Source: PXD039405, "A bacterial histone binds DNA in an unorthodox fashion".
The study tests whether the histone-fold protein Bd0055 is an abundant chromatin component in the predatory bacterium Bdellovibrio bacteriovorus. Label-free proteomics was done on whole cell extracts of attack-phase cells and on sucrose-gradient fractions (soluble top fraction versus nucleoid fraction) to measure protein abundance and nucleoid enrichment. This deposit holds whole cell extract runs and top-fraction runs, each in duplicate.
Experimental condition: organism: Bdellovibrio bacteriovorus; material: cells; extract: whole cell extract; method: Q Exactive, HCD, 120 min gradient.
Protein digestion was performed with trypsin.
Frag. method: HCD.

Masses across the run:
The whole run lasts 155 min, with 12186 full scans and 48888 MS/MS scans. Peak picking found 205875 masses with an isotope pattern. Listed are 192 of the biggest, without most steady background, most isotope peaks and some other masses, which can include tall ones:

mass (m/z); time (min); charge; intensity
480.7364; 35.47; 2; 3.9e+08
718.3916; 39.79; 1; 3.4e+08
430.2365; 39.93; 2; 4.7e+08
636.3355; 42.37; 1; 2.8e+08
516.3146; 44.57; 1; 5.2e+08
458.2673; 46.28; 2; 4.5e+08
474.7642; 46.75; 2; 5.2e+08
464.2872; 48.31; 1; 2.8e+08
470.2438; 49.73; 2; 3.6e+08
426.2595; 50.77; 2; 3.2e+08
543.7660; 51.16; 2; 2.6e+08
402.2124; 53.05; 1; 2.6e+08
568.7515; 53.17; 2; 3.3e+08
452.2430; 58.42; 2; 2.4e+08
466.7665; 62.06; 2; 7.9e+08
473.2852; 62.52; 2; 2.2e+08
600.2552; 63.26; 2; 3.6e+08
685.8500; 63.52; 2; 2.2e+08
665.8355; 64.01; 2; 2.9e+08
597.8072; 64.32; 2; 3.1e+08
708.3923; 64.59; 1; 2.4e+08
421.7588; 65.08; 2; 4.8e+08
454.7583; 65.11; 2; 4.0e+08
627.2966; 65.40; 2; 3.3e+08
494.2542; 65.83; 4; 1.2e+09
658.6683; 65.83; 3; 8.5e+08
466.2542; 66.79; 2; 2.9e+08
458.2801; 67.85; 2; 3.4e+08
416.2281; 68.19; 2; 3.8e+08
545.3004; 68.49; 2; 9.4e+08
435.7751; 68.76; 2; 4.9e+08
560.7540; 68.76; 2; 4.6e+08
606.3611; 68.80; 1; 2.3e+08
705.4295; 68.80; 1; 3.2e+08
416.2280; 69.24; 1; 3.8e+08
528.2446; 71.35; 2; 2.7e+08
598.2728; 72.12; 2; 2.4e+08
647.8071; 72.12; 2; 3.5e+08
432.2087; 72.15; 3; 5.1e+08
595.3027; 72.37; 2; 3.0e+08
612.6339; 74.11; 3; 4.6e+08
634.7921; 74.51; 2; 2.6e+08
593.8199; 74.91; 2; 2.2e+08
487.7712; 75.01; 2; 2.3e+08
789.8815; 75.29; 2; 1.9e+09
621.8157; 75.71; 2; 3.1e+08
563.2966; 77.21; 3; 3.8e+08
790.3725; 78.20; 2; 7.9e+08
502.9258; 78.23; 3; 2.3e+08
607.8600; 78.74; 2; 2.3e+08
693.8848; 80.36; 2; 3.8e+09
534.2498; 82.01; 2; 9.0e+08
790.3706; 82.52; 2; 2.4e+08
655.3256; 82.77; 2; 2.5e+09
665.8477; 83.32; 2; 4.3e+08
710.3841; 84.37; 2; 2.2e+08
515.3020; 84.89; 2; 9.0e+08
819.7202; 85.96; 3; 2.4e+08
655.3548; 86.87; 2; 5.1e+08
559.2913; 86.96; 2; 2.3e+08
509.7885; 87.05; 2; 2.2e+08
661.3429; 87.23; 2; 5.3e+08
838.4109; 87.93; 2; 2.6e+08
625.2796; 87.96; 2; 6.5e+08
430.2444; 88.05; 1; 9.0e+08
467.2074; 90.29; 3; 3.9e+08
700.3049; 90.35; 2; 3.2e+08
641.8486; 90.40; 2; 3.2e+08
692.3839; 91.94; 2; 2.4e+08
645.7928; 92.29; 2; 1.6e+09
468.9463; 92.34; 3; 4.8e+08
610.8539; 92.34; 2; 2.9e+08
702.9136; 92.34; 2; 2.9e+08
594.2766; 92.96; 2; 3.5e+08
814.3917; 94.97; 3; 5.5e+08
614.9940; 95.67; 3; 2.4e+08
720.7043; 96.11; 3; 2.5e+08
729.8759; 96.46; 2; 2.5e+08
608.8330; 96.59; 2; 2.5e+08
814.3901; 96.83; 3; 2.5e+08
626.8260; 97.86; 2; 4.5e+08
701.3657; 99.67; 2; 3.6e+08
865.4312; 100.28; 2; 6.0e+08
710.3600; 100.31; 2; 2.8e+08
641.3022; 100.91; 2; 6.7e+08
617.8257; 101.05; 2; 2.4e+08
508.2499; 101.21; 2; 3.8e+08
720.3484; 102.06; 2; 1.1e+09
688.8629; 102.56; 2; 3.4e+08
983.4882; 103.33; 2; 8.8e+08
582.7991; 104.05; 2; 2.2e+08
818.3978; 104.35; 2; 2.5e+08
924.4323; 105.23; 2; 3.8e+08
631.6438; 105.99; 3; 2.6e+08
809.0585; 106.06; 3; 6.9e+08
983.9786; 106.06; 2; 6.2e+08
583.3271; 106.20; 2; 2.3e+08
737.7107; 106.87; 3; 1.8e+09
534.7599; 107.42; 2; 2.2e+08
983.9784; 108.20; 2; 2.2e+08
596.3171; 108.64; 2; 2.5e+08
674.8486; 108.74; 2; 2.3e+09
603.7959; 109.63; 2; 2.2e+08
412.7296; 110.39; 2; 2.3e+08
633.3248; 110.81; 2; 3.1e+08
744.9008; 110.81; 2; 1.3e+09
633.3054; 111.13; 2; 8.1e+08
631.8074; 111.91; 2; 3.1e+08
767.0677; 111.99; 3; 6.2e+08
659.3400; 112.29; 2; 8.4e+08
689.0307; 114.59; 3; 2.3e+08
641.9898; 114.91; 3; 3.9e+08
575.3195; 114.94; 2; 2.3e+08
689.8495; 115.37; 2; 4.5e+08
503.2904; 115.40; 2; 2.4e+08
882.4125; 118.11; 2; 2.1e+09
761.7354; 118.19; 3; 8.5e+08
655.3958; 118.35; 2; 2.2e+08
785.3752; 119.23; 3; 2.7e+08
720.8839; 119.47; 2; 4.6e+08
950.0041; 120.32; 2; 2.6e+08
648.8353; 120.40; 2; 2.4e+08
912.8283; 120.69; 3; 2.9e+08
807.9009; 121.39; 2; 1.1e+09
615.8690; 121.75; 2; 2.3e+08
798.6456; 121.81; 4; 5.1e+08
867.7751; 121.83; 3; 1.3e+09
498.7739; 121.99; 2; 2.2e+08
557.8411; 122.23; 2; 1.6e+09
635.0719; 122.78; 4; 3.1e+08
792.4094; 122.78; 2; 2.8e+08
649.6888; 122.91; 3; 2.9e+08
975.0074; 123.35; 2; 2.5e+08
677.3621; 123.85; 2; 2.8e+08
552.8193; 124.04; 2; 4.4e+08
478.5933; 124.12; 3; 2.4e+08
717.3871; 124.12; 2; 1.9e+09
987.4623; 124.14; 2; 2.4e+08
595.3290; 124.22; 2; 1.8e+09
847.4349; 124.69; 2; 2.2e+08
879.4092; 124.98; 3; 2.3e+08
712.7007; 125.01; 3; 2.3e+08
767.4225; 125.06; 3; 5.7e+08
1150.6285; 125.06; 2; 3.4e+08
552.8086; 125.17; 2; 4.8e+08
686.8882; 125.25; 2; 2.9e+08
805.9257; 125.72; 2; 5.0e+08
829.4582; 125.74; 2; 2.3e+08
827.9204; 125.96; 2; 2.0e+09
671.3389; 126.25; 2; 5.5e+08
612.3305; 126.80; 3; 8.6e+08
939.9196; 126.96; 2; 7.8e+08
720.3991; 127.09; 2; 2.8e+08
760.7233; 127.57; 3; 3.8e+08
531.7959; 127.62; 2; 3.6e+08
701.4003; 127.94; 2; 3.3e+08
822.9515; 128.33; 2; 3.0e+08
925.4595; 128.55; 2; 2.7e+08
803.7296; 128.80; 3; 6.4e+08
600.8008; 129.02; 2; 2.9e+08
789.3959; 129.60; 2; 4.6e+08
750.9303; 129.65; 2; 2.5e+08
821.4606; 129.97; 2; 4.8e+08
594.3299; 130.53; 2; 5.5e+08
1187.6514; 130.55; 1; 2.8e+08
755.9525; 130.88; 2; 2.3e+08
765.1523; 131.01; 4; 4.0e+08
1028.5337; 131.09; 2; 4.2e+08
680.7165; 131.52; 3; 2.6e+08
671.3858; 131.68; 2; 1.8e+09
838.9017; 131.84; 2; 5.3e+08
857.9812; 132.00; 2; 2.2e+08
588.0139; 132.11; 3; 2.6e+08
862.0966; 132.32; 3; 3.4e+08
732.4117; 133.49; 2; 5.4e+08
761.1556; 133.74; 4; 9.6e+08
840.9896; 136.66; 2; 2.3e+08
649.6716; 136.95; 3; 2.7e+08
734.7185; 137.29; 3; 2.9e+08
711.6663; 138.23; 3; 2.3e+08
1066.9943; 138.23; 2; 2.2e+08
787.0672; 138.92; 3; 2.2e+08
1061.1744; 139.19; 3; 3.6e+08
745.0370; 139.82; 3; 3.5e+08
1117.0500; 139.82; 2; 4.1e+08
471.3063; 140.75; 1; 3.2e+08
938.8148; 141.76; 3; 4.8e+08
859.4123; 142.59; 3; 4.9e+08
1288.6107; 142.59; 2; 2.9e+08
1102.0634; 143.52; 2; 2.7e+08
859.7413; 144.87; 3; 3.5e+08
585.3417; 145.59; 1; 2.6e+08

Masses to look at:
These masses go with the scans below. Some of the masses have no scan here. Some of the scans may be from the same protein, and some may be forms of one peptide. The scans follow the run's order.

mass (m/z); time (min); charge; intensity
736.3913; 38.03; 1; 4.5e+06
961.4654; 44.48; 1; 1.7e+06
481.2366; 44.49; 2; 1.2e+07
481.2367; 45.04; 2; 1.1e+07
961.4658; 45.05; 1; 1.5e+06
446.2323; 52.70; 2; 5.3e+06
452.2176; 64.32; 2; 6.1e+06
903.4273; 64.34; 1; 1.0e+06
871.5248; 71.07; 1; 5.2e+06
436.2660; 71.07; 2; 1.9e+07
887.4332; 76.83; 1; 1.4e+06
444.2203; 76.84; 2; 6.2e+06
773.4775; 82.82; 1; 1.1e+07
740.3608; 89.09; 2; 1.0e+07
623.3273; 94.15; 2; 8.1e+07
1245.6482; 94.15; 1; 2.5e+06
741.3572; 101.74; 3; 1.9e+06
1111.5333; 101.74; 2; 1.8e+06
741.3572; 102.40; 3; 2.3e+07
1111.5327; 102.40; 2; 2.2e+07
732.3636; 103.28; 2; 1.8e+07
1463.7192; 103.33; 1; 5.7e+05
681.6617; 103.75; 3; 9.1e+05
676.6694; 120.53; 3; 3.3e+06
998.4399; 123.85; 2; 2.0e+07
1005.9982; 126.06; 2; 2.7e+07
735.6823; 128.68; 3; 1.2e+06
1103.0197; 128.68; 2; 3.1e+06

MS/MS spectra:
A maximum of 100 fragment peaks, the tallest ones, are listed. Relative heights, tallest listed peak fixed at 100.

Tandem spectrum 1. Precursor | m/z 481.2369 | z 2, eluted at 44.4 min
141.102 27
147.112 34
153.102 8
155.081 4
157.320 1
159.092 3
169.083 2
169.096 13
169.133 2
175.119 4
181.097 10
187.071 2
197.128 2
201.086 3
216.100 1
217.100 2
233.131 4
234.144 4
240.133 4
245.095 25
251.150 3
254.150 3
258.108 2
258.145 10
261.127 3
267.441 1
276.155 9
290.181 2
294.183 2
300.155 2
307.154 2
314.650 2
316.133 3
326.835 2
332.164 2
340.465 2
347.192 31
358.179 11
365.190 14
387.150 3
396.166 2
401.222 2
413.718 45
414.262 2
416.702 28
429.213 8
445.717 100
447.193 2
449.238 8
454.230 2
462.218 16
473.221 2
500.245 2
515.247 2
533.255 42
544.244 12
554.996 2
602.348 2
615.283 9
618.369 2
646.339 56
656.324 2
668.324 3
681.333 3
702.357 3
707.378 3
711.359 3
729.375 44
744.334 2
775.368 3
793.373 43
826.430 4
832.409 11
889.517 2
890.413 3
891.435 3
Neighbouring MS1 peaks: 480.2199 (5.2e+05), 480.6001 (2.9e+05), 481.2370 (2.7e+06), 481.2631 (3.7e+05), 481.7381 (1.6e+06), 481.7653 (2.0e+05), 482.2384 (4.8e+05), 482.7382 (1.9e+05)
Peak labels: 445.717 y8++ | 646.339 y6+ | 413.718 y8-CH4SO++ | 729.375 y7-CH4SO+ | 793.373 y7+ | 533.255 y5+ | 147.112 y1+ | 347.192 y3+ | 141.102 a2+ | 245.095 PM[Oxidation] internal | 462.218 y4+ | 169.096 b2+ | 544.244 PM[Oxidation]IAD internal | 358.179 PM[Oxidation]I internal | 258.145 y2-H2O+ | 615.283 b6+ | 276.155 y2+ | 429.213 b4+ | 449.238 precursor-CH4SO++ | 233.131 M[Oxidation]I-CO internal | 826.430 y8-CH4SO+ | 387.150 ADAE internal | 775.368 y7-H2O+ | 201.086 AE internal | 261.127 M[Oxidation]I internal | 316.133 b3+ | 515.247 y5-H2O+ | 187.071 AD internal | 447.193 M[Oxidation]IAD internal | 401.222 a4+ | 300.155 IAD internal | 332.164 M[Oxidation]IA internal | 258.108 ADA internal | 217.100 PM[Oxidation]-CO internal
Sequences that fit: {"APM[Oxidation]IADAEK": 0.99}
From: DNA-directed RNA polymerase subunit beta' (rpoC, Q6MJ10)

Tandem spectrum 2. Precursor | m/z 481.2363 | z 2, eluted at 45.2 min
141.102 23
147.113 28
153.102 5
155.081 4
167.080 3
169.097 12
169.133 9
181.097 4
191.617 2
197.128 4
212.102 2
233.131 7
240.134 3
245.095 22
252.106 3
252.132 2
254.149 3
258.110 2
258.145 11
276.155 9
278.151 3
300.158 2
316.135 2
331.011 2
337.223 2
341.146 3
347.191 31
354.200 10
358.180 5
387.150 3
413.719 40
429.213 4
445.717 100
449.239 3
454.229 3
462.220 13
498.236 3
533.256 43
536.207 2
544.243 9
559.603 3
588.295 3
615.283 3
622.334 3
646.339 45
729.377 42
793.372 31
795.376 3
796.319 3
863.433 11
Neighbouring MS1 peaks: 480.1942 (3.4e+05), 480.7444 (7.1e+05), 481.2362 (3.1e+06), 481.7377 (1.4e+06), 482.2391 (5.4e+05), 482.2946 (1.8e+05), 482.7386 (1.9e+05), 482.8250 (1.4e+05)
Same precursor as scan 1. Recurring here: scan 1's y1+, y2+, y3+, y4+, y5+, y6+, y7+ and y8++.
Peak labels: 445.717 y8++ | 646.339 y6+ | 533.256 y5+ | 729.377 y7-CH4SO+ | 413.719 y8-CH4SO++ | 793.372 y7+ | 347.191 y3+ | 147.113 y1+ | 141.102 a2+ | 245.095 PM[Oxidation] internal | 462.220 y4+ | 169.097 b2+ | 258.145 y2-H2O+ | 544.243 PM[Oxidation]IAD internal | 276.155 y2+ | 358.180 PM[Oxidation]I internal | 429.213 b4+ | 449.239 precursor-CH4SO++ | 615.283 b6+ | 387.150 ADAE internal | 252.132 b3-CH4SO+ | 316.135 b3+ | 258.110 ADA internal
Sequences that fit: {"APM[Oxidation]IADAEK": 0.99}
From: DNA-directed RNA polymerase subunit beta' (rpoC, Q6MJ10)

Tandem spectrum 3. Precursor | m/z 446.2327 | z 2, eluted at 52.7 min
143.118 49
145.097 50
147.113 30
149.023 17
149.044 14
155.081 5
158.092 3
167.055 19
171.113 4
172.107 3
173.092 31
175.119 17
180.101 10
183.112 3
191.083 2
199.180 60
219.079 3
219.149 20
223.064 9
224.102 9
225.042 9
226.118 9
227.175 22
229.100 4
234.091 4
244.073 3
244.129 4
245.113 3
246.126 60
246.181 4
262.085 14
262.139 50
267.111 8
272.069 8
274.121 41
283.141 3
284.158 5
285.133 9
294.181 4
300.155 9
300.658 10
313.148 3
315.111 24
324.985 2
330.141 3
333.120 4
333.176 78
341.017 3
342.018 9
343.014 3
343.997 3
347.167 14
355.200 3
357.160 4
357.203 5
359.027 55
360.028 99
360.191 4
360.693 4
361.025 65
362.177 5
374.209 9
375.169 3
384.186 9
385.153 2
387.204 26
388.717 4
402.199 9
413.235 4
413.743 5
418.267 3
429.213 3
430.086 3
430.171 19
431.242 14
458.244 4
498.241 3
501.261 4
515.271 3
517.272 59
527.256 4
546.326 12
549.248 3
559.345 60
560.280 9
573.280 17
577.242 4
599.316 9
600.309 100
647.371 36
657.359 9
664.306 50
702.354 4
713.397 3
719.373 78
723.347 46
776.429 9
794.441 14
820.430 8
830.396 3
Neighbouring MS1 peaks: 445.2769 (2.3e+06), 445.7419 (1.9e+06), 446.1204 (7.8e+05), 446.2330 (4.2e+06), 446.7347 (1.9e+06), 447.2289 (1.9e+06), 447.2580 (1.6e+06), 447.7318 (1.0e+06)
Peak labels: 719.373 y6+ | 333.176 y3+ | 559.345 y5+ | 145.097 a2+ | 262.139 y2+ | 173.092 b2+ | 147.113 y1+ | 387.204 C[Carbamidomethyl]IL internal | 315.111 b3-H2O+ | 300.155 LAD internal | 402.199 y7-NH3++ | 820.430 y7+ | 155.081 b2-H2O+ | 244.129 y2-H2O+ | 702.354 y6-NH3+ | 333.120 b3+ | 360.191 y6++ | 357.160 TC[Carbamidomethyl]I-H2O internal | 413.235 ILAD internal | 458.244 C[Carbamidomethyl]ILA internal | 375.169 TC[Carbamidomethyl]I internal | 245.113 y2-NH3+
Sequences that fit: {"ATC[Carbamidomethyl]ILADK": 0.50, "ATC[Carbamidomethyl]LLADK": 0.50}
From: DNA-directed RNA polymerase subunit beta' (rpoC, Q6MJ10)
Probable second peptide in the scan: LIM[Oxidation]AVGDR [z=2] - 175.119 y1+ | 227.175 b2+ | 347.167 y3+ | 374.209 b3+ | 517.272 y5+ | 664.306 y6+

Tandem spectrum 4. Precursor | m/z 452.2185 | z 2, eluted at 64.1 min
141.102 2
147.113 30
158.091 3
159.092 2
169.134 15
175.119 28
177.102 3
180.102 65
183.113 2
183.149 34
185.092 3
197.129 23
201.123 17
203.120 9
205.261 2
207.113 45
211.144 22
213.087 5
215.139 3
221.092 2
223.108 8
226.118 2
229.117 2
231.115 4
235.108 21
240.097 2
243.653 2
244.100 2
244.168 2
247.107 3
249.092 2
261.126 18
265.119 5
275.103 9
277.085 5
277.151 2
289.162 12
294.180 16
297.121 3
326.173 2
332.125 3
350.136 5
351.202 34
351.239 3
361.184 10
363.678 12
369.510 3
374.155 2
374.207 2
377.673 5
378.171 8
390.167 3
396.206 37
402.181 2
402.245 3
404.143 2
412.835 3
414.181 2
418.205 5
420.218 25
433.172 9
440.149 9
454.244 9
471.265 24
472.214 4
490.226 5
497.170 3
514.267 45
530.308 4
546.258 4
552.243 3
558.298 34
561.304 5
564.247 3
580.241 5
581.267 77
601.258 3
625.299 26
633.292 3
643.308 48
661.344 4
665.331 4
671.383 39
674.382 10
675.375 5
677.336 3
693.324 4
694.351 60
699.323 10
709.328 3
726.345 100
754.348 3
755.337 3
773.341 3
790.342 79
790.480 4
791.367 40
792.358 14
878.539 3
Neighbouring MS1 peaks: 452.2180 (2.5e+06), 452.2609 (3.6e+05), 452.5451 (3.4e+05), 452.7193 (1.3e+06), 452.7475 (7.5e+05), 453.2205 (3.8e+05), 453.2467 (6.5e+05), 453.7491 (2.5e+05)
Peak labels: 726.345 y6-CH4SO+ | 790.342 y6+ | 643.308 y5+ | 514.267 y4+ | 351.202 y3+ | 147.113 y1+ | 625.299 y5-H2O+ | 420.218 precursor-CH4SO++ | 197.129 b2-CH4SO+ | 261.126 b2+ | 294.180 y2+ | 440.149 M[Oxidation]EY internal | 350.136 EYG internal | 693.324 b6-CH4SO+ | 546.258 b5-CH4SO+ | 332.125 EYG-H2O internal | 497.170 M[Oxidation]EYG internal | 390.167 b3+ | 277.151 y2-NH3+ | 326.173 b3-CH4SO+
Sequences that fit: {"IM[Oxidation]EYGFK": 0.99}
From: DNA-directed RNA polymerase subunit beta' (rpoC, Q6MJ10)

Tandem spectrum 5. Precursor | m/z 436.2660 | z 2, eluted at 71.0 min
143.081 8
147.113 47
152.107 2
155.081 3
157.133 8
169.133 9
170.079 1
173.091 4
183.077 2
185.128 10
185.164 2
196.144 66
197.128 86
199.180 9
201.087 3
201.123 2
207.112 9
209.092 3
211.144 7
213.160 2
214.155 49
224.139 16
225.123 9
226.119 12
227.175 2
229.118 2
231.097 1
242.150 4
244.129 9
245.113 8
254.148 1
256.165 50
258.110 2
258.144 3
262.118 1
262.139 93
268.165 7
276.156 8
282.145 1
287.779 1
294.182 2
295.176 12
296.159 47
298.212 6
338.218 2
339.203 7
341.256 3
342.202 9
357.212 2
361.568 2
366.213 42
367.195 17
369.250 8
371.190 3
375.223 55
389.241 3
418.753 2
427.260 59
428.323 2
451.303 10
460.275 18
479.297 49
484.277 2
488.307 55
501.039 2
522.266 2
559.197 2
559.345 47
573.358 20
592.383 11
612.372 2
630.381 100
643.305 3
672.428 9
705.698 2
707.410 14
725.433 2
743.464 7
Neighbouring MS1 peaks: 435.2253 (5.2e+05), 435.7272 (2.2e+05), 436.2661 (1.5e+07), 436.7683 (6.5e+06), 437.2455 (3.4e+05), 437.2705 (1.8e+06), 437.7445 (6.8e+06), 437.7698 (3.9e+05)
Peak labels: 630.381 y6+ | 262.139 y2+ | 427.260 precursor-H2O++ | 375.223 y3+ | 488.307 y4+ | 256.165 IAA internal | 214.155 a2+ | 479.297 b5-H2O+ | 296.159 b3-NH3+ | 559.345 y5+ | 147.113 y1+ | 366.213 b4-H2O+ | 367.195 b4-NH3+ | 224.139 b2-H2O+ | 707.410 b7-H2O+ | 295.176 b3-H2O+ | 592.383 b6-H2O+ | 185.128 IA internal | 244.129 y2-H2O+ | 342.202 LID internal | 199.180 LI-CO internal | 225.123 b2-NH3+ | 245.113 y2-NH3+ | 157.133 IA-CO internal | 369.250 IAAL internal | 143.081 AA internal | 743.464 y7+ | 298.212 ALI internal | 242.150 b2+ | 357.212 y3-H2O+ | 612.372 y6-H2O+ | 227.175 LI internal | 201.123 ID-CO internal | 229.118 ID internal
Sequences that fit: {"QIAALIDK": 0.99}
From: DNA-directed RNA polymerase subunit beta' (rpoC, Q6MJ10)

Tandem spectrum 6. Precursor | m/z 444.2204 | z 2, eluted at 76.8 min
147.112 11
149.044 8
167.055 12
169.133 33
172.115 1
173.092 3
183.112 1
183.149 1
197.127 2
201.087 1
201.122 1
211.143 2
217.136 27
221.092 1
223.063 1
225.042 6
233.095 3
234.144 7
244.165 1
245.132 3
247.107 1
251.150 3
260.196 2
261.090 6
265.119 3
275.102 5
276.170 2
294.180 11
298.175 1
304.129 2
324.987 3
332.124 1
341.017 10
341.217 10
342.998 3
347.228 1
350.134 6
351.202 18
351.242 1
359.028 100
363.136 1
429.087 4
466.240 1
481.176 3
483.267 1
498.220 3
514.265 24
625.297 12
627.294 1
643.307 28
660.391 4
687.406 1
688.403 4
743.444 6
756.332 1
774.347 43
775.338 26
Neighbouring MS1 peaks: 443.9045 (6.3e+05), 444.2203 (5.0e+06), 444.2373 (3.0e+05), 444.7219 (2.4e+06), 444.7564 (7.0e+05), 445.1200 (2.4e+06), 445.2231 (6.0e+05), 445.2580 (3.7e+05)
Against scan 4, this peptide measures about 16.00 Da lighter. The peaks in common include scan 4's y1+, y2+, y3+, y4+ and y5+. Shifted by that mass: that scan's b2+ to 245.132, y6+ to 774.347.
Peak labels: 774.347 y6+ | 643.307 y5+ | 217.136 a2+ | 514.265 y4+ | 351.202 y3+ | 625.297 y5-H2O+ | 147.112 y1+ | 294.180 y2+ | 350.134 EYG internal | 481.176 MEYG internal | 245.132 b2+ | 276.170 y2-H2O+ | 332.124 EYG-H2O internal | 756.332 y6-H2O+
Sequences that fit: {"IMEYGFK": 0.99}
From: DNA-directed RNA polymerase subunit beta' (rpoC, Q6MJ10)

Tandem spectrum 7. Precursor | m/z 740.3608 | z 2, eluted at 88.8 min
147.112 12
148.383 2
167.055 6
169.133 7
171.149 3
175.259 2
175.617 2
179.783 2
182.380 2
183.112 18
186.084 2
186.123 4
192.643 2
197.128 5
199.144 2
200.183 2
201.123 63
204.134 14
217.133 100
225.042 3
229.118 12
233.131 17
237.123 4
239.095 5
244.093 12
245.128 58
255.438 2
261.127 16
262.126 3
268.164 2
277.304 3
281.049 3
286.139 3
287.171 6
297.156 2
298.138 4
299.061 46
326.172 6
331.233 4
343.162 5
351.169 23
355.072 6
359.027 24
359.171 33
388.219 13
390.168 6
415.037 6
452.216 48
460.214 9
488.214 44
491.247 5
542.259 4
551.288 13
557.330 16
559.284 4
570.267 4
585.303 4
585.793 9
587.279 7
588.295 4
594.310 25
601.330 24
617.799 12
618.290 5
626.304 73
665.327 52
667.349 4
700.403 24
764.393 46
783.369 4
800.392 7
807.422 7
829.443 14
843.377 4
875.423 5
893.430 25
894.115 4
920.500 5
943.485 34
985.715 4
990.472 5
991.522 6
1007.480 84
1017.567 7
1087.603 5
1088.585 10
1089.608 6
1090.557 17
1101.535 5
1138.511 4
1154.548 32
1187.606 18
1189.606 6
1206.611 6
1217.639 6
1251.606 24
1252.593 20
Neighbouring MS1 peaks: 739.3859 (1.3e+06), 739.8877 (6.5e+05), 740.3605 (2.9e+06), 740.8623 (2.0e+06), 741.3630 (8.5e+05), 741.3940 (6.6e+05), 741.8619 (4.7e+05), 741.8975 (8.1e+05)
Peak labels: 217.133 PF-CO internal | 1007.480 y9+ | 626.304 y11++ | 201.123 a2+ | 245.128 PF internal | 665.327 y6+ | 452.216 y4+ | 764.393 y7+ | 488.214 PFNE internal | 943.485 y9-CH4SO+ | 359.171 PFN internal | 1154.548 y10+ | 893.430 y8+ | 1251.606 y11+ | 601.330 y6-CH4SO+ | 351.169 y3+ | 1187.606 y11-CH4SO+ | 1090.557 y10-CH4SO+ | 204.134 y2+ | 829.443 y8-CH4SO+ | 388.219 y4-CH4SO+ | 551.288 y5+ | 244.093 NE internal | 147.112 y1+ | 229.118 b2+ | 169.133 VP-CO internal | 587.279 b5+ | 287.171 y3-CH4SO+ | 326.172 b3+ | 875.423 y8-H2O+ | 343.162 NEV internal | 197.128 VP internal | 559.284 a5+ | 186.123 y2-H2O+
Sequences that fit: {"EVPFNEVNVTM[Oxidation]GK": 0.99}
From: DNA-directed RNA polymerase subunit beta' (rpoC, Q6MJ10)
Probable second peptide in the scan: M[Oxidation]LEAGTSITPELAK [z=2] - 261.127 b2+ | 331.233 y3+ | 390.168 b3+ | 557.330 y5+ | 1087.603 y11+

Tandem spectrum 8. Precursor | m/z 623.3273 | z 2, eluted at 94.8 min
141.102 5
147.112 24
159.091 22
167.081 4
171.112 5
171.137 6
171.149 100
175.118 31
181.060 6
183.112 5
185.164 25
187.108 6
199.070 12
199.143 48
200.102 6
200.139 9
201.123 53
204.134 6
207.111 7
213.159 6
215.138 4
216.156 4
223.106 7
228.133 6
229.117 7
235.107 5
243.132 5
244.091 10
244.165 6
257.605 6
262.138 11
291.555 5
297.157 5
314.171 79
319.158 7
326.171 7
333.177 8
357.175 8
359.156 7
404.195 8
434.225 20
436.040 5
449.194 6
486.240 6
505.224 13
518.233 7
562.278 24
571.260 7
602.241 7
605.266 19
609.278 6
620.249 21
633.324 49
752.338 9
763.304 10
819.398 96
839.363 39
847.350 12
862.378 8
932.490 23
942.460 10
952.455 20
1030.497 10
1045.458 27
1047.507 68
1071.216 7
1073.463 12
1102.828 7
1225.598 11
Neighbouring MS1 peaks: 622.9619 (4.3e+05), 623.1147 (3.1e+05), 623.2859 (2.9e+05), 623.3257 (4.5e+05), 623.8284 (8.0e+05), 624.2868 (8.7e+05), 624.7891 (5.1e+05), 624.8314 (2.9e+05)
Peak labels: 171.149 a2+ | 819.398 y7+ | 314.171 b3+ | 1047.507 y9+ | 201.123 DI-CO internal | 633.324 y6+ | 199.143 b2+ | 147.112 y1+ | 562.278 y5+ | 932.490 y8+ | 159.091 imm W | 434.225 y4+ | 262.138 y2+ | 1030.497 y9-NH3+ | 333.177 y3+ | 229.117 DI internal | 200.102 AQ internal
Sequences that fit: {"VVDIWAQTADK": 0.99}
From: DNA-directed RNA polymerase subunit beta' (rpoC, Q6MJ10)
Probable second peptide in the scan: VLNELGYTNVEEADDGK [z=3] - 204.134 y2+ | 213.159 b2+ | 319.158 y3+ | 505.224 y5+ | 763.304 y7+ | 862.378 y8+

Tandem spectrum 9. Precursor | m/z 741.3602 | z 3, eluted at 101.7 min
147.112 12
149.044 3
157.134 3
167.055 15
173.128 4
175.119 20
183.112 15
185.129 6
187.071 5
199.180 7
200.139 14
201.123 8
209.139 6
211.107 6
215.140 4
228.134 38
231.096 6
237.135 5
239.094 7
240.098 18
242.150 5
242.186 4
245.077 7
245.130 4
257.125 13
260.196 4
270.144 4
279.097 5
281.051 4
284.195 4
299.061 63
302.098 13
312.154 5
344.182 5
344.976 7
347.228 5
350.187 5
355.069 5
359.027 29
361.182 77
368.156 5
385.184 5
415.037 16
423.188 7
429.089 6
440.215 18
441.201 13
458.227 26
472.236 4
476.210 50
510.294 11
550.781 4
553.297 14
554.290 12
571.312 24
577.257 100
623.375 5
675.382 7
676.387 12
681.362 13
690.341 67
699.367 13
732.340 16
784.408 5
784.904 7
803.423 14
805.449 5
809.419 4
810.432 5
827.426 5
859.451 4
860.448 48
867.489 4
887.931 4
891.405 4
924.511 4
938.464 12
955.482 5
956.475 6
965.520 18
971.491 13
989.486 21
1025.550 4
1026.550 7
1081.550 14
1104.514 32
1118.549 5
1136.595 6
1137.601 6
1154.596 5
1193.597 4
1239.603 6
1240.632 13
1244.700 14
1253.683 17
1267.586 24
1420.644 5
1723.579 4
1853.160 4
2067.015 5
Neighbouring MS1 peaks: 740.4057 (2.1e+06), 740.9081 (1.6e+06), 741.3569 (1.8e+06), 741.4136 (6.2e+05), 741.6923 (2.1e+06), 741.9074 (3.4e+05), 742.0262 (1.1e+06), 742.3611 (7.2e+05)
Peak labels: 577.257 y5+ | 361.182 y3+ | 690.341 y6+ | 476.210 y4+ | 860.448 y8+ | 228.134 b2+ | 1104.514 y10+ | 458.227 b4+ | 1267.586 y11+ | 571.312 b5+ | 989.486 y9+ | 175.119 y1+ | 440.215 b4-H2O+ | 183.112 VT-H2O internal | 200.139 a2+ | 553.297 b5-H2O+ | 803.423 y7+ | 257.125 QQ internal | 302.098 DEG internal | 441.201 b4-NH3+ | 699.367 b6+ | 681.362 b6-H2O+ | 938.464 b8-NH3+ | 201.123 VT internal | 245.077 DE internal | 211.107 b2-NH3+ | 231.096 TE internal | 1118.549 b9+ | 242.150 IQ internal | 344.182 TEI internal | 955.482 b8+ | 279.097 YD internal | 187.071 EG internal | 312.154 b3-NH3+ | 385.184 QQQ internal | 827.426 b7+ | 809.419 b7-H2O+ | 284.195 GLI internal | 472.236 TEIQ internal | 173.128 VT-CO internal | 215.140 IT internal
Sequences that fit: {"QVTEIQQQYDEGLITDGER": 0.99}
From: DNA-directed RNA polymerase subunit beta' (rpoC, Q6MJ10)

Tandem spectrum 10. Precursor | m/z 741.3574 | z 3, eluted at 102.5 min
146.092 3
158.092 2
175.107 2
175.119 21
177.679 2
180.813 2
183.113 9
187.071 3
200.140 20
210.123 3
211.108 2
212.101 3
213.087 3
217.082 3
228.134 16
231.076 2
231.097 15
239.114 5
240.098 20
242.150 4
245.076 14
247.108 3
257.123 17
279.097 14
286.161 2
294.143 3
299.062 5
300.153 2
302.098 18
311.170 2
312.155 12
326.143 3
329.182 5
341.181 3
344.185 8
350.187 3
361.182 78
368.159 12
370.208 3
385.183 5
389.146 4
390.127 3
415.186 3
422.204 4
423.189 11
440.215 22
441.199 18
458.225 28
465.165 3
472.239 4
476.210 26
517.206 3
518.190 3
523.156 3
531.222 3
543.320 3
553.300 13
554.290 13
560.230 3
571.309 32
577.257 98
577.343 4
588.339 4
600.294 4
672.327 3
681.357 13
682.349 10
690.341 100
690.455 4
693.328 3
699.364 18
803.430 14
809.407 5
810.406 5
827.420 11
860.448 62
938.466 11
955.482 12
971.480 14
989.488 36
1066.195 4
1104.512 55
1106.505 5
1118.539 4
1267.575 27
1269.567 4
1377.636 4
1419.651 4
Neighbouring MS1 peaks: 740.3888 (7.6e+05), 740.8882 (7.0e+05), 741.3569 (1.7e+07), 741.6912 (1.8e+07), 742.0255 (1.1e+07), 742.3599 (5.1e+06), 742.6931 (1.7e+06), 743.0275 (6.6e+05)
Same precursor as scan 9. Recurring here: scan 9's y4+, y5+, y6+, y7+, y8+, y9+, y10+ and y11+.
Peak labels: 690.341 y6+ | 577.257 y5+ | 361.182 y3+ | 860.448 y8+ | 1104.512 y10+ | 989.488 y9+ | 571.309 b5+ | 458.225 b4+ | 1267.575 y11+ | 476.210 y4+ | 440.215 b4-H2O+ | 175.119 y1+ | 200.140 a2+ | 699.364 b6+ | 441.199 b4-NH3+ | 302.098 DEG internal | 257.123 QQ internal | 228.134 b2+ | 231.097 TE internal | 245.076 DE internal | 803.430 y7+ | 279.097 YD internal | 971.480 y9-H2O+ | 553.300 b5-H2O+ | 554.290 b5-NH3+ | 681.357 b6-H2O+ | 312.155 b3-NH3+ | 955.482 b8+ | 938.466 b8-NH3+ | 827.420 b7+ | 682.349 b6-NH3+ | 810.406 b7-NH3+ | 329.182 b3+ | 809.407 b7-H2O+ | 385.183 QQQ internal | 472.239 TEIQ internal | 1419.651 b12+ | 1377.636 y12-H2O+ | 242.150 IQ internal | 1118.539 b9+ | 560.230 y5-NH3+ | 187.071 EG internal | 672.327 y6-H2O+ | 217.082 TD internal | 370.208 IQQ internal | 213.087 TE-H2O internal | 210.123 b2-H2O+ | 311.170 b3-H2O+ | 211.108 b2-NH3+ | 300.153 EGL internal | 158.092 y1-NH3+
Sequences that fit: {"QVTEIQQQYDEGLITDGER": 0.99}
From: DNA-directed RNA polymerase subunit beta' (rpoC, Q6MJ10)

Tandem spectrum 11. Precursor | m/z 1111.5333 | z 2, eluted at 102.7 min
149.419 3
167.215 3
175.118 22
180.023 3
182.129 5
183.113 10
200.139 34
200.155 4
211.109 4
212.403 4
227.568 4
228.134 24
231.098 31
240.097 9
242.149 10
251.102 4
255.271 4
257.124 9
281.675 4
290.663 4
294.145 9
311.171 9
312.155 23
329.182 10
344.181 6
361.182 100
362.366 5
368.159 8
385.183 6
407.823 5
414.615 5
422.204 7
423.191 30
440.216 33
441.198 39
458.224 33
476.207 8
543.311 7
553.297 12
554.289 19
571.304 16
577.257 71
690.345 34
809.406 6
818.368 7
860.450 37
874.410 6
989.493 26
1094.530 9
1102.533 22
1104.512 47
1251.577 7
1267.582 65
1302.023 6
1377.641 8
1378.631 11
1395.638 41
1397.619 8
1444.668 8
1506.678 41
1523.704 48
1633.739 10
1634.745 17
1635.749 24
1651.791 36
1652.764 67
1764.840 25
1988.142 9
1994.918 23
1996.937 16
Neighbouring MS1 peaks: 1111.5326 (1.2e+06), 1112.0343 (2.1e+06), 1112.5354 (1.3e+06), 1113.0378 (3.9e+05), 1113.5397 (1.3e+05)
The same neutral mass as scan 10, in a different charge state and at about the same time. The peaks in common include that scan's y3+, y4+, y5+, y6+, y8+, y9+, y10+ and y11+.
Peak labels: 361.182 y3+ | 577.257 y5+ | 1267.582 y11+ | 1523.704 y13+ | 1104.512 y10+ | 1506.678 y13-NH3+ | 1395.638 y12+ | 441.198 b4-NH3+ | 860.450 y8+ | 200.139 a2+ | 690.345 y6+ | 458.224 b4+ | 440.216 b4-H2O+ | 231.098 TE internal | 989.493 y9+ | 1764.840 y15+ | 1635.749 y14-NH3+ iso1 | 228.134 b2+ | 312.155 b3-NH3+ | 1994.918 y17+ | 1102.533 precursor-H2O++ | 175.118 y1+ | 554.289 b5-NH3+ | 1634.745 y14-NH3+ | 571.304 b5+ | 553.297 b5-H2O+ | 1378.631 y12-NH3+ | 1633.739 y14-H2O+ | 329.182 b3+ | 242.149 IQ internal | 311.171 b3-H2O+ | 257.124 QQ internal | 1377.641 y12-H2O+ | 476.207 y4+ | 543.311 a5+ | 385.183 QQQ internal | 809.406 b7-H2O+ | 874.410 y15-NH3++ | 344.181 TEI internal | 211.109 b2-NH3+
Sequences that fit: {"QVTEIQQQYDEGLITDGER": 0.99}
From: DNA-directed RNA polymerase subunit beta' (rpoC, Q6MJ10)

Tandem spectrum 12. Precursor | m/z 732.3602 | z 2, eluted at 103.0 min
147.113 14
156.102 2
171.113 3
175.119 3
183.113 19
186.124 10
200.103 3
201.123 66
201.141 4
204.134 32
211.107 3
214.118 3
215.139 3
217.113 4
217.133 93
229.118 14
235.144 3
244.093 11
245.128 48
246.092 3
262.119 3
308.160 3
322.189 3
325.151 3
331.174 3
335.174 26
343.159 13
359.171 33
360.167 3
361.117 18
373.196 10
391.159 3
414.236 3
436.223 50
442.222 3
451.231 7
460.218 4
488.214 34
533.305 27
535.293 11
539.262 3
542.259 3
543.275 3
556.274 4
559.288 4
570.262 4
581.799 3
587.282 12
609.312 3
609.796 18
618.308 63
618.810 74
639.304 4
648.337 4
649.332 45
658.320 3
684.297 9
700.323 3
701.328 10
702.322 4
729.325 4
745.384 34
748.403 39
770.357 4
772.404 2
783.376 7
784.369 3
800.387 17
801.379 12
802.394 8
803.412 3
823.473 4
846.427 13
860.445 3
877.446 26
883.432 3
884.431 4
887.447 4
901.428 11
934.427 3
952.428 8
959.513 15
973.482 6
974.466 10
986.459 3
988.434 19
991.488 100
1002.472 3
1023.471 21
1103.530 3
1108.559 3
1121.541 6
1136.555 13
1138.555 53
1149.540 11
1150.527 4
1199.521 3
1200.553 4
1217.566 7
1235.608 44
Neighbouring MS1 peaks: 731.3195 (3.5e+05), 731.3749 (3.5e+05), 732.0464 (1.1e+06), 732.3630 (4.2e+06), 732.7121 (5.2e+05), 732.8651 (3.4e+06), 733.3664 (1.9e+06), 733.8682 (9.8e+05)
Relative to scan 7, the neutral mass is about 16.00 Da lighter. Shared peaks include that scan's b2+, b5+, y1+ and y2+. Moved by the same mass: scan 7's y3+ to 335.174, y4+ to 436.223, y5+ to 535.293, y6+ to 649.332, y7+ to 748.403.
Peak labels: 991.488 y9+ | 217.133 PF-CO internal | 618.810 y11++ iso1 | 201.123 a2+ | 618.308 y11++ | 1138.555 y10+ | 436.223 y4+ | 245.128 PF internal | 649.332 y6+ | 1235.608 y11+ | 748.403 y7+ | 488.214 PFNE internal | 359.171 PFN internal | 204.134 y2+ | 335.174 y3+ | 877.446 y8+ | 609.796 y11-NH3++ | 147.113 y1+ | 229.118 b2+ | 343.159 NEV internal | 587.282 b5+ | 244.093 NE internal | 535.293 y5+ | 701.328 PFNEVN internal | 186.124 y2-H2O+ | 974.466 y9-NH3+ | 973.482 y9-H2O+ | 559.288 a5+ | 214.118 VN internal | 414.236 VNVT internal | 391.159 FNE internal | 211.107 b2-H2O+ | 308.160 b3-H2O+ | 325.151 NEV-H2O internal | 262.119 FN internal
Sequences that fit: {"EVPFNEVNVTMGK": 0.99}
From: DNA-directed RNA polymerase subunit beta' (rpoC, Q6MJ10)

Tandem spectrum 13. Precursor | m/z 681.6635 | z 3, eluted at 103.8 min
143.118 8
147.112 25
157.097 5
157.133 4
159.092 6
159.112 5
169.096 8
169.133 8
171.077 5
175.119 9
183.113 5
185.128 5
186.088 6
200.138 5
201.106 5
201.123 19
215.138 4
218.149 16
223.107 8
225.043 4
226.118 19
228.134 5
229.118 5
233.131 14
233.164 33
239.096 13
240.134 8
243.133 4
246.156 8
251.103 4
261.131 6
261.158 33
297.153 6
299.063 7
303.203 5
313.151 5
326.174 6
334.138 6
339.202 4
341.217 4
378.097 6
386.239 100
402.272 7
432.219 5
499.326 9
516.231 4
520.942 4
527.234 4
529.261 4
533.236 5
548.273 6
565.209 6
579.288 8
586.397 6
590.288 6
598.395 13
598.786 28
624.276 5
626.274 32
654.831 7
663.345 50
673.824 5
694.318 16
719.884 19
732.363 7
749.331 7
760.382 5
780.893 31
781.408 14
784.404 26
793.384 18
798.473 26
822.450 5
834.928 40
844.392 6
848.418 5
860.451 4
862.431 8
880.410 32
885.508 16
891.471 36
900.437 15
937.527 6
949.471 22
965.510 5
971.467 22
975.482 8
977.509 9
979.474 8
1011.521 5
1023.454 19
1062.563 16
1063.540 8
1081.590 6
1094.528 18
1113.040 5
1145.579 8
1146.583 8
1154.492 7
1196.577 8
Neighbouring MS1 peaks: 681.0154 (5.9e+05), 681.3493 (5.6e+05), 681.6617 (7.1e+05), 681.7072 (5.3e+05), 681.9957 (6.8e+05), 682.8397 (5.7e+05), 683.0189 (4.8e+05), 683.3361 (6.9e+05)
Peak labels: 386.239 y4+ | 147.112 y1+ | 201.123 y2-NH3+ | 218.149 y2+ | 598.395 y6+ | 499.326 y5+ | 1146.583 y11+ iso1 | 223.107 a2+ | 975.482 y9+ | 1145.579 y11+ | 1081.590 y11-CH4SO+ | 334.138 b3-H2O+ | 200.138 y2-H2O+ | 533.236 b6-H2O+ | 860.451 y8+ | 251.103 b2+
Sequences that fit: {"YSTAAGM[Oxidation]SIGIDDM[Oxidation]VIPAAK": 0.90}
From: DNA-directed RNA polymerase subunit beta' (rpoC, Q6MJ10)
Probable second peptide in the scan: GVLAVEHNELVSVDFNGNK [z=3] - 157.097 b2+ | 341.217 b4+ | 432.219 y4+ | 579.288 y5+ | 694.318 y6+ | 793.384 y7+ | 880.410 y8+ | 949.471 b9+ | 1062.563 b10+

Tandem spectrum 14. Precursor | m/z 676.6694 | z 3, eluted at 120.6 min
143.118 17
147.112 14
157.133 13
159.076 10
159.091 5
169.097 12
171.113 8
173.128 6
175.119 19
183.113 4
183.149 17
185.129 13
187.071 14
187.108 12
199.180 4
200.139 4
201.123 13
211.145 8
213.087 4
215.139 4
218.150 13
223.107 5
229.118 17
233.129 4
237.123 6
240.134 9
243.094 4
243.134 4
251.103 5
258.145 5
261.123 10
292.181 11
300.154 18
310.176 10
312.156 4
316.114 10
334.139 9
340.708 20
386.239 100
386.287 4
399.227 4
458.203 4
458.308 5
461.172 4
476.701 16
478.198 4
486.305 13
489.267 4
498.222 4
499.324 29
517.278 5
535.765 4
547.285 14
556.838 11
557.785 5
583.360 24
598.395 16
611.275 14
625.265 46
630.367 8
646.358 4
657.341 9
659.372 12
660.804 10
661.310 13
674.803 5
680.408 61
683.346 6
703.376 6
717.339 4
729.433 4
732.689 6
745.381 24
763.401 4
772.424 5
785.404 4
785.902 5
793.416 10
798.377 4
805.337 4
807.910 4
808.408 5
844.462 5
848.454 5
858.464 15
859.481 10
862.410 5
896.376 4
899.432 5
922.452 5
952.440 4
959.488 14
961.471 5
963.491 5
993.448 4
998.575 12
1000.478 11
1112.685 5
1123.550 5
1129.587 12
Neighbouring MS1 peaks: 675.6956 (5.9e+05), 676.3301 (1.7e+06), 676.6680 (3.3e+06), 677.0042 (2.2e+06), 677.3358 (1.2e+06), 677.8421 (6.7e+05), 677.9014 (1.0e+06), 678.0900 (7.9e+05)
Peak labels: 386.239 y4+ | 499.324 y5+ | 598.395 y6+ | 147.112 y1+ | 959.488 y9+ | 218.150 y2+ | 201.123 y2-NH3+ | 1129.587 y11+ | 334.139 b3-H2O+ | 240.134 PAA internal | 258.145 SIG internal | 251.103 b2+ | 223.107 a2+ | 844.462 y8+ | 200.139 y2-H2O+ | 461.172 DDMV internal | 729.433 y7+ | 399.227 IGID internal
Sequences that fit: {"YSTAAGM[Oxidation]SIGIDDMVIPAAK at M+1": 0.99}
From: DNA-directed RNA polymerase subunit beta' (rpoC, Q6MJ10)

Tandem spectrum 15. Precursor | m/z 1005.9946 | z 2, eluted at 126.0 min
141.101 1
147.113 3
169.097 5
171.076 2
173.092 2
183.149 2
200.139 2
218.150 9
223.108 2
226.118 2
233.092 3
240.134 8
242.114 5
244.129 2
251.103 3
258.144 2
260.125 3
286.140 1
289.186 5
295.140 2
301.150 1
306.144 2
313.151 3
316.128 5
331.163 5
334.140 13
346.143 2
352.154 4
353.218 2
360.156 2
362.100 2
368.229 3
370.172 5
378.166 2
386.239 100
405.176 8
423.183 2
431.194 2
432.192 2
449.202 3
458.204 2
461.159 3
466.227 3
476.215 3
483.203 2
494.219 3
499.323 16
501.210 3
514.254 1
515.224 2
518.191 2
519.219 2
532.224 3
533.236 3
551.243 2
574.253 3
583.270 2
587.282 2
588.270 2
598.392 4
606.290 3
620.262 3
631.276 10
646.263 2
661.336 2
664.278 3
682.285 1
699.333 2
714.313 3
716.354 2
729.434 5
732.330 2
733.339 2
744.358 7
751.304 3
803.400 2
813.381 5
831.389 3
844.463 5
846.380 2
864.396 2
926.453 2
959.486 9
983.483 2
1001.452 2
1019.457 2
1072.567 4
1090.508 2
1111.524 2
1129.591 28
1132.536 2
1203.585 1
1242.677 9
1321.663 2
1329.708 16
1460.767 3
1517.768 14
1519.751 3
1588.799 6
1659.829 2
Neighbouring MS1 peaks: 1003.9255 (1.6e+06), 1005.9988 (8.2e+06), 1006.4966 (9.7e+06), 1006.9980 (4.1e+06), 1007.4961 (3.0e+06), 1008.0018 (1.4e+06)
Compared with scan 13, the neutral mass is about 31.99 Da lighter. The peaks in common include that scan's b2+, y1+, y2+, y4+, y5+ and y6+.
Peak labels: 386.239 y4+ | 1129.591 y11+ | 1329.708 y13+ | 499.323 y5+ | 1517.768 y15+ | 334.140 b3-H2O+ | 218.150 y2+ | 959.486 y9+ | 1242.677 y12+ | 240.134 PAA internal | 405.176 b4-H2O+ | 1588.799 y16+ | 289.186 y3+ | 169.097 PA internal | 242.114 STA-H2O internal | 844.463 y8+ | 331.163 STAA internal | 729.434 y7+ | 1072.567 y10+ | 352.154 b3+ | 598.392 y6+ | 233.092 b2-H2O+ | 260.125 STA internal | 368.229 y4-H2O+ | 751.304 b8-H2O+ | 533.236 b6-H2O+ | 147.113 y1+ | 664.278 b7-H2O+ | 476.215 b5-H2O+ | 251.103 b2+ | 223.108 a2+ | 258.144 SIG internal | 362.100 DDM internal | 200.139 y2-H2O+ | 1659.829 y17+ | 173.092 TA internal | 551.243 b6+ | 244.129 TAA internal | 346.143 DMV internal | 226.118 TAA-H2O internal | 423.183 b4+ | 353.218 IPAA internal | 864.396 b9-H2O+ | 286.140 GID internal | 141.101 PA-CO internal | 682.285 b7+ | 301.150 TAAG internal
Sequences that fit: {"YSTAAGMSIGIDDMVIPAAK": 0.99}
From: DNA-directed RNA polymerase subunit beta' (rpoC, Q6MJ10)

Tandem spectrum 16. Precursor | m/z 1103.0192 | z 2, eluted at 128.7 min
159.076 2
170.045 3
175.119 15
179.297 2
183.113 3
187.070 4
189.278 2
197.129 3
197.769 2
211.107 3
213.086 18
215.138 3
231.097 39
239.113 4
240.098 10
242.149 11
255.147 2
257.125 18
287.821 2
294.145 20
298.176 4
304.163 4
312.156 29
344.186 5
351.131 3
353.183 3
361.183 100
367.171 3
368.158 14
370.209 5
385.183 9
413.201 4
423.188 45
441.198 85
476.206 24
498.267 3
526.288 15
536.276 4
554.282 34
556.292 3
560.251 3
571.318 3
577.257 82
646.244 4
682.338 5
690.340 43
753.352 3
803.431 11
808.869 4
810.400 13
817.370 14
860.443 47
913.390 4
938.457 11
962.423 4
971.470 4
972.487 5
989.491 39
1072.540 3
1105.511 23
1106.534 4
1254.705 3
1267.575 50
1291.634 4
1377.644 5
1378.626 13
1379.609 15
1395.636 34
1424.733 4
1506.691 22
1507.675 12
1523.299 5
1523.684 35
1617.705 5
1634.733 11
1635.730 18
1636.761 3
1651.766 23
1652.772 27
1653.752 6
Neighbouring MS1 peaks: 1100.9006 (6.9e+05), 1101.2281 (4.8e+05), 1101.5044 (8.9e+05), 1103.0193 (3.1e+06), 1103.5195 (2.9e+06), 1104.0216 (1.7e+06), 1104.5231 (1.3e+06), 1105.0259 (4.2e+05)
Against scan 10, the neutral mass is about 17.03 Da lighter. Shared peaks include scan 10's y3+, y4+, y5+, y6+, y7+, y8+, y9+ and y11+. Moved by the same mass: scan 10's b2+ to 211.107, b3+ to 312.156, b4+ to 441.198, b5+ to 554.282, b6+ to 682.338.
Peak labels: 361.183 y3+ | 441.198 b4+ | 577.257 y5+ | 1267.575 y11+ | 860.443 y8+ | 423.188 b4-H2O+ | 690.340 y6+ | 231.097 TE internal | 989.491 y9+ | 1523.684 y13+ | 554.282 b5+ | 1395.636 y12+ | 312.156 b3+ | 1652.772 y14+ iso1 | 476.206 y4+ | 1651.766 y14+ | 294.145 b3-H2O+ | 257.125 QQ internal | 213.086 TE-H2O internal | 1635.730 y14-NH3+ iso1 | 175.119 y1+ | 526.288 a5+ | 817.370 y14-H2O++ | 1378.626 y12-NH3+ | 810.400 b7+ | 803.431 y7+ | 938.457 b8+ | 1634.733 y14-NH3+ | 242.149 IQ internal | 385.183 QQQ internal | 370.209 IQQ internal | 682.338 b6+ | 304.163 y2+ | 971.470 y9-H2O+ | 536.276 b5-H2O+ | 413.201 a4+ | 187.070 EG internal | 211.107 b2+ | 753.352 y13-H2O++ | 197.129 IT-H2O internal | 183.113 a2+ | 498.267 IQQQ internal | 215.138 IT internal | 159.076 EG-CO internal
Sequences that fit: {"[Gln->pyro-Glu]-QVTEIQQQYDEGLITDGER": 0.99}
From: DNA-directed RNA polymerase subunit beta' (rpoC, Q6MJ10)

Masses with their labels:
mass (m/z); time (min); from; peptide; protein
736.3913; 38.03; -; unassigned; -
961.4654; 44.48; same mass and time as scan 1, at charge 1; APM[Oxidation]IADAEK; rpoC
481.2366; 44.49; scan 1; APM[Oxidation]IADAEK; rpoC
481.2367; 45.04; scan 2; APM[Oxidation]IADAEK; rpoC
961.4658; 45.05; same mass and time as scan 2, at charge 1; APM[Oxidation]IADAEK; rpoC
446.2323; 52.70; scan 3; ATC[Carbamidomethyl]ILADK (I or L uncertain); rpoC
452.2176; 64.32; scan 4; IM[Oxidation]EYGFK; rpoC
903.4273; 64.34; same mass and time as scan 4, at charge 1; IM[Oxidation]EYGFK; rpoC
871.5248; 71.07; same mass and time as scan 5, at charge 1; QIAALIDK; rpoC
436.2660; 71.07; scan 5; QIAALIDK; rpoC
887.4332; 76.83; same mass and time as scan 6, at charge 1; IMEYGFK; rpoC
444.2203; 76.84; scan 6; IMEYGFK; rpoC
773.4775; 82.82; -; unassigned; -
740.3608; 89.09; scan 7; EVPFNEVNVTM[Oxidation]GK; rpoC
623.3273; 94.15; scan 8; VVDIWAQTADK; rpoC
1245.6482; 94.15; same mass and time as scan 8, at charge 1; VVDIWAQTADK; rpoC
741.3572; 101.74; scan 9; QVTEIQQQYDEGLITDGER; rpoC
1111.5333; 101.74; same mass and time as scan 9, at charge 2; QVTEIQQQYDEGLITDGER; rpoC
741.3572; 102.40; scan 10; QVTEIQQQYDEGLITDGER; rpoC
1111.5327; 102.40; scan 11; QVTEIQQQYDEGLITDGER; rpoC
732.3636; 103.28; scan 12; EVPFNEVNVTMGK; rpoC
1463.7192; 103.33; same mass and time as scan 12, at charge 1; EVPFNEVNVTMGK; rpoC
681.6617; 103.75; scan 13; YSTAAGM[Oxidation]SIGIDDM[Oxidation]VIPAAK; rpoC
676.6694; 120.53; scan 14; YSTAAGM[Oxidation]SIGIDDMVIPAAK at M+1; rpoC
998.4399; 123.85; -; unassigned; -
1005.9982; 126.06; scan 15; YSTAAGMSIGIDDMVIPAAK; rpoC
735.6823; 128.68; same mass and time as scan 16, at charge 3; [Gln->pyro-Glu]-QVTEIQQQYDEGLITDGER; rpoC
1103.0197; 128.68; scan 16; [Gln->pyro-Glu]-QVTEIQQQYDEGLITDGER; rpoC

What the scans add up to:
- Scans 1, 2, 3, 4, 5, 6, 7, 8, 9, 10, 11, 12, 13, 14, 15 and 16: 8 peptides of DNA-directed RNA polymerase subunit beta' (rpoC, Q6MJ10). These scans cover residues 573-585, 587-594, 603-665 and 669-679 of its 1375 residues.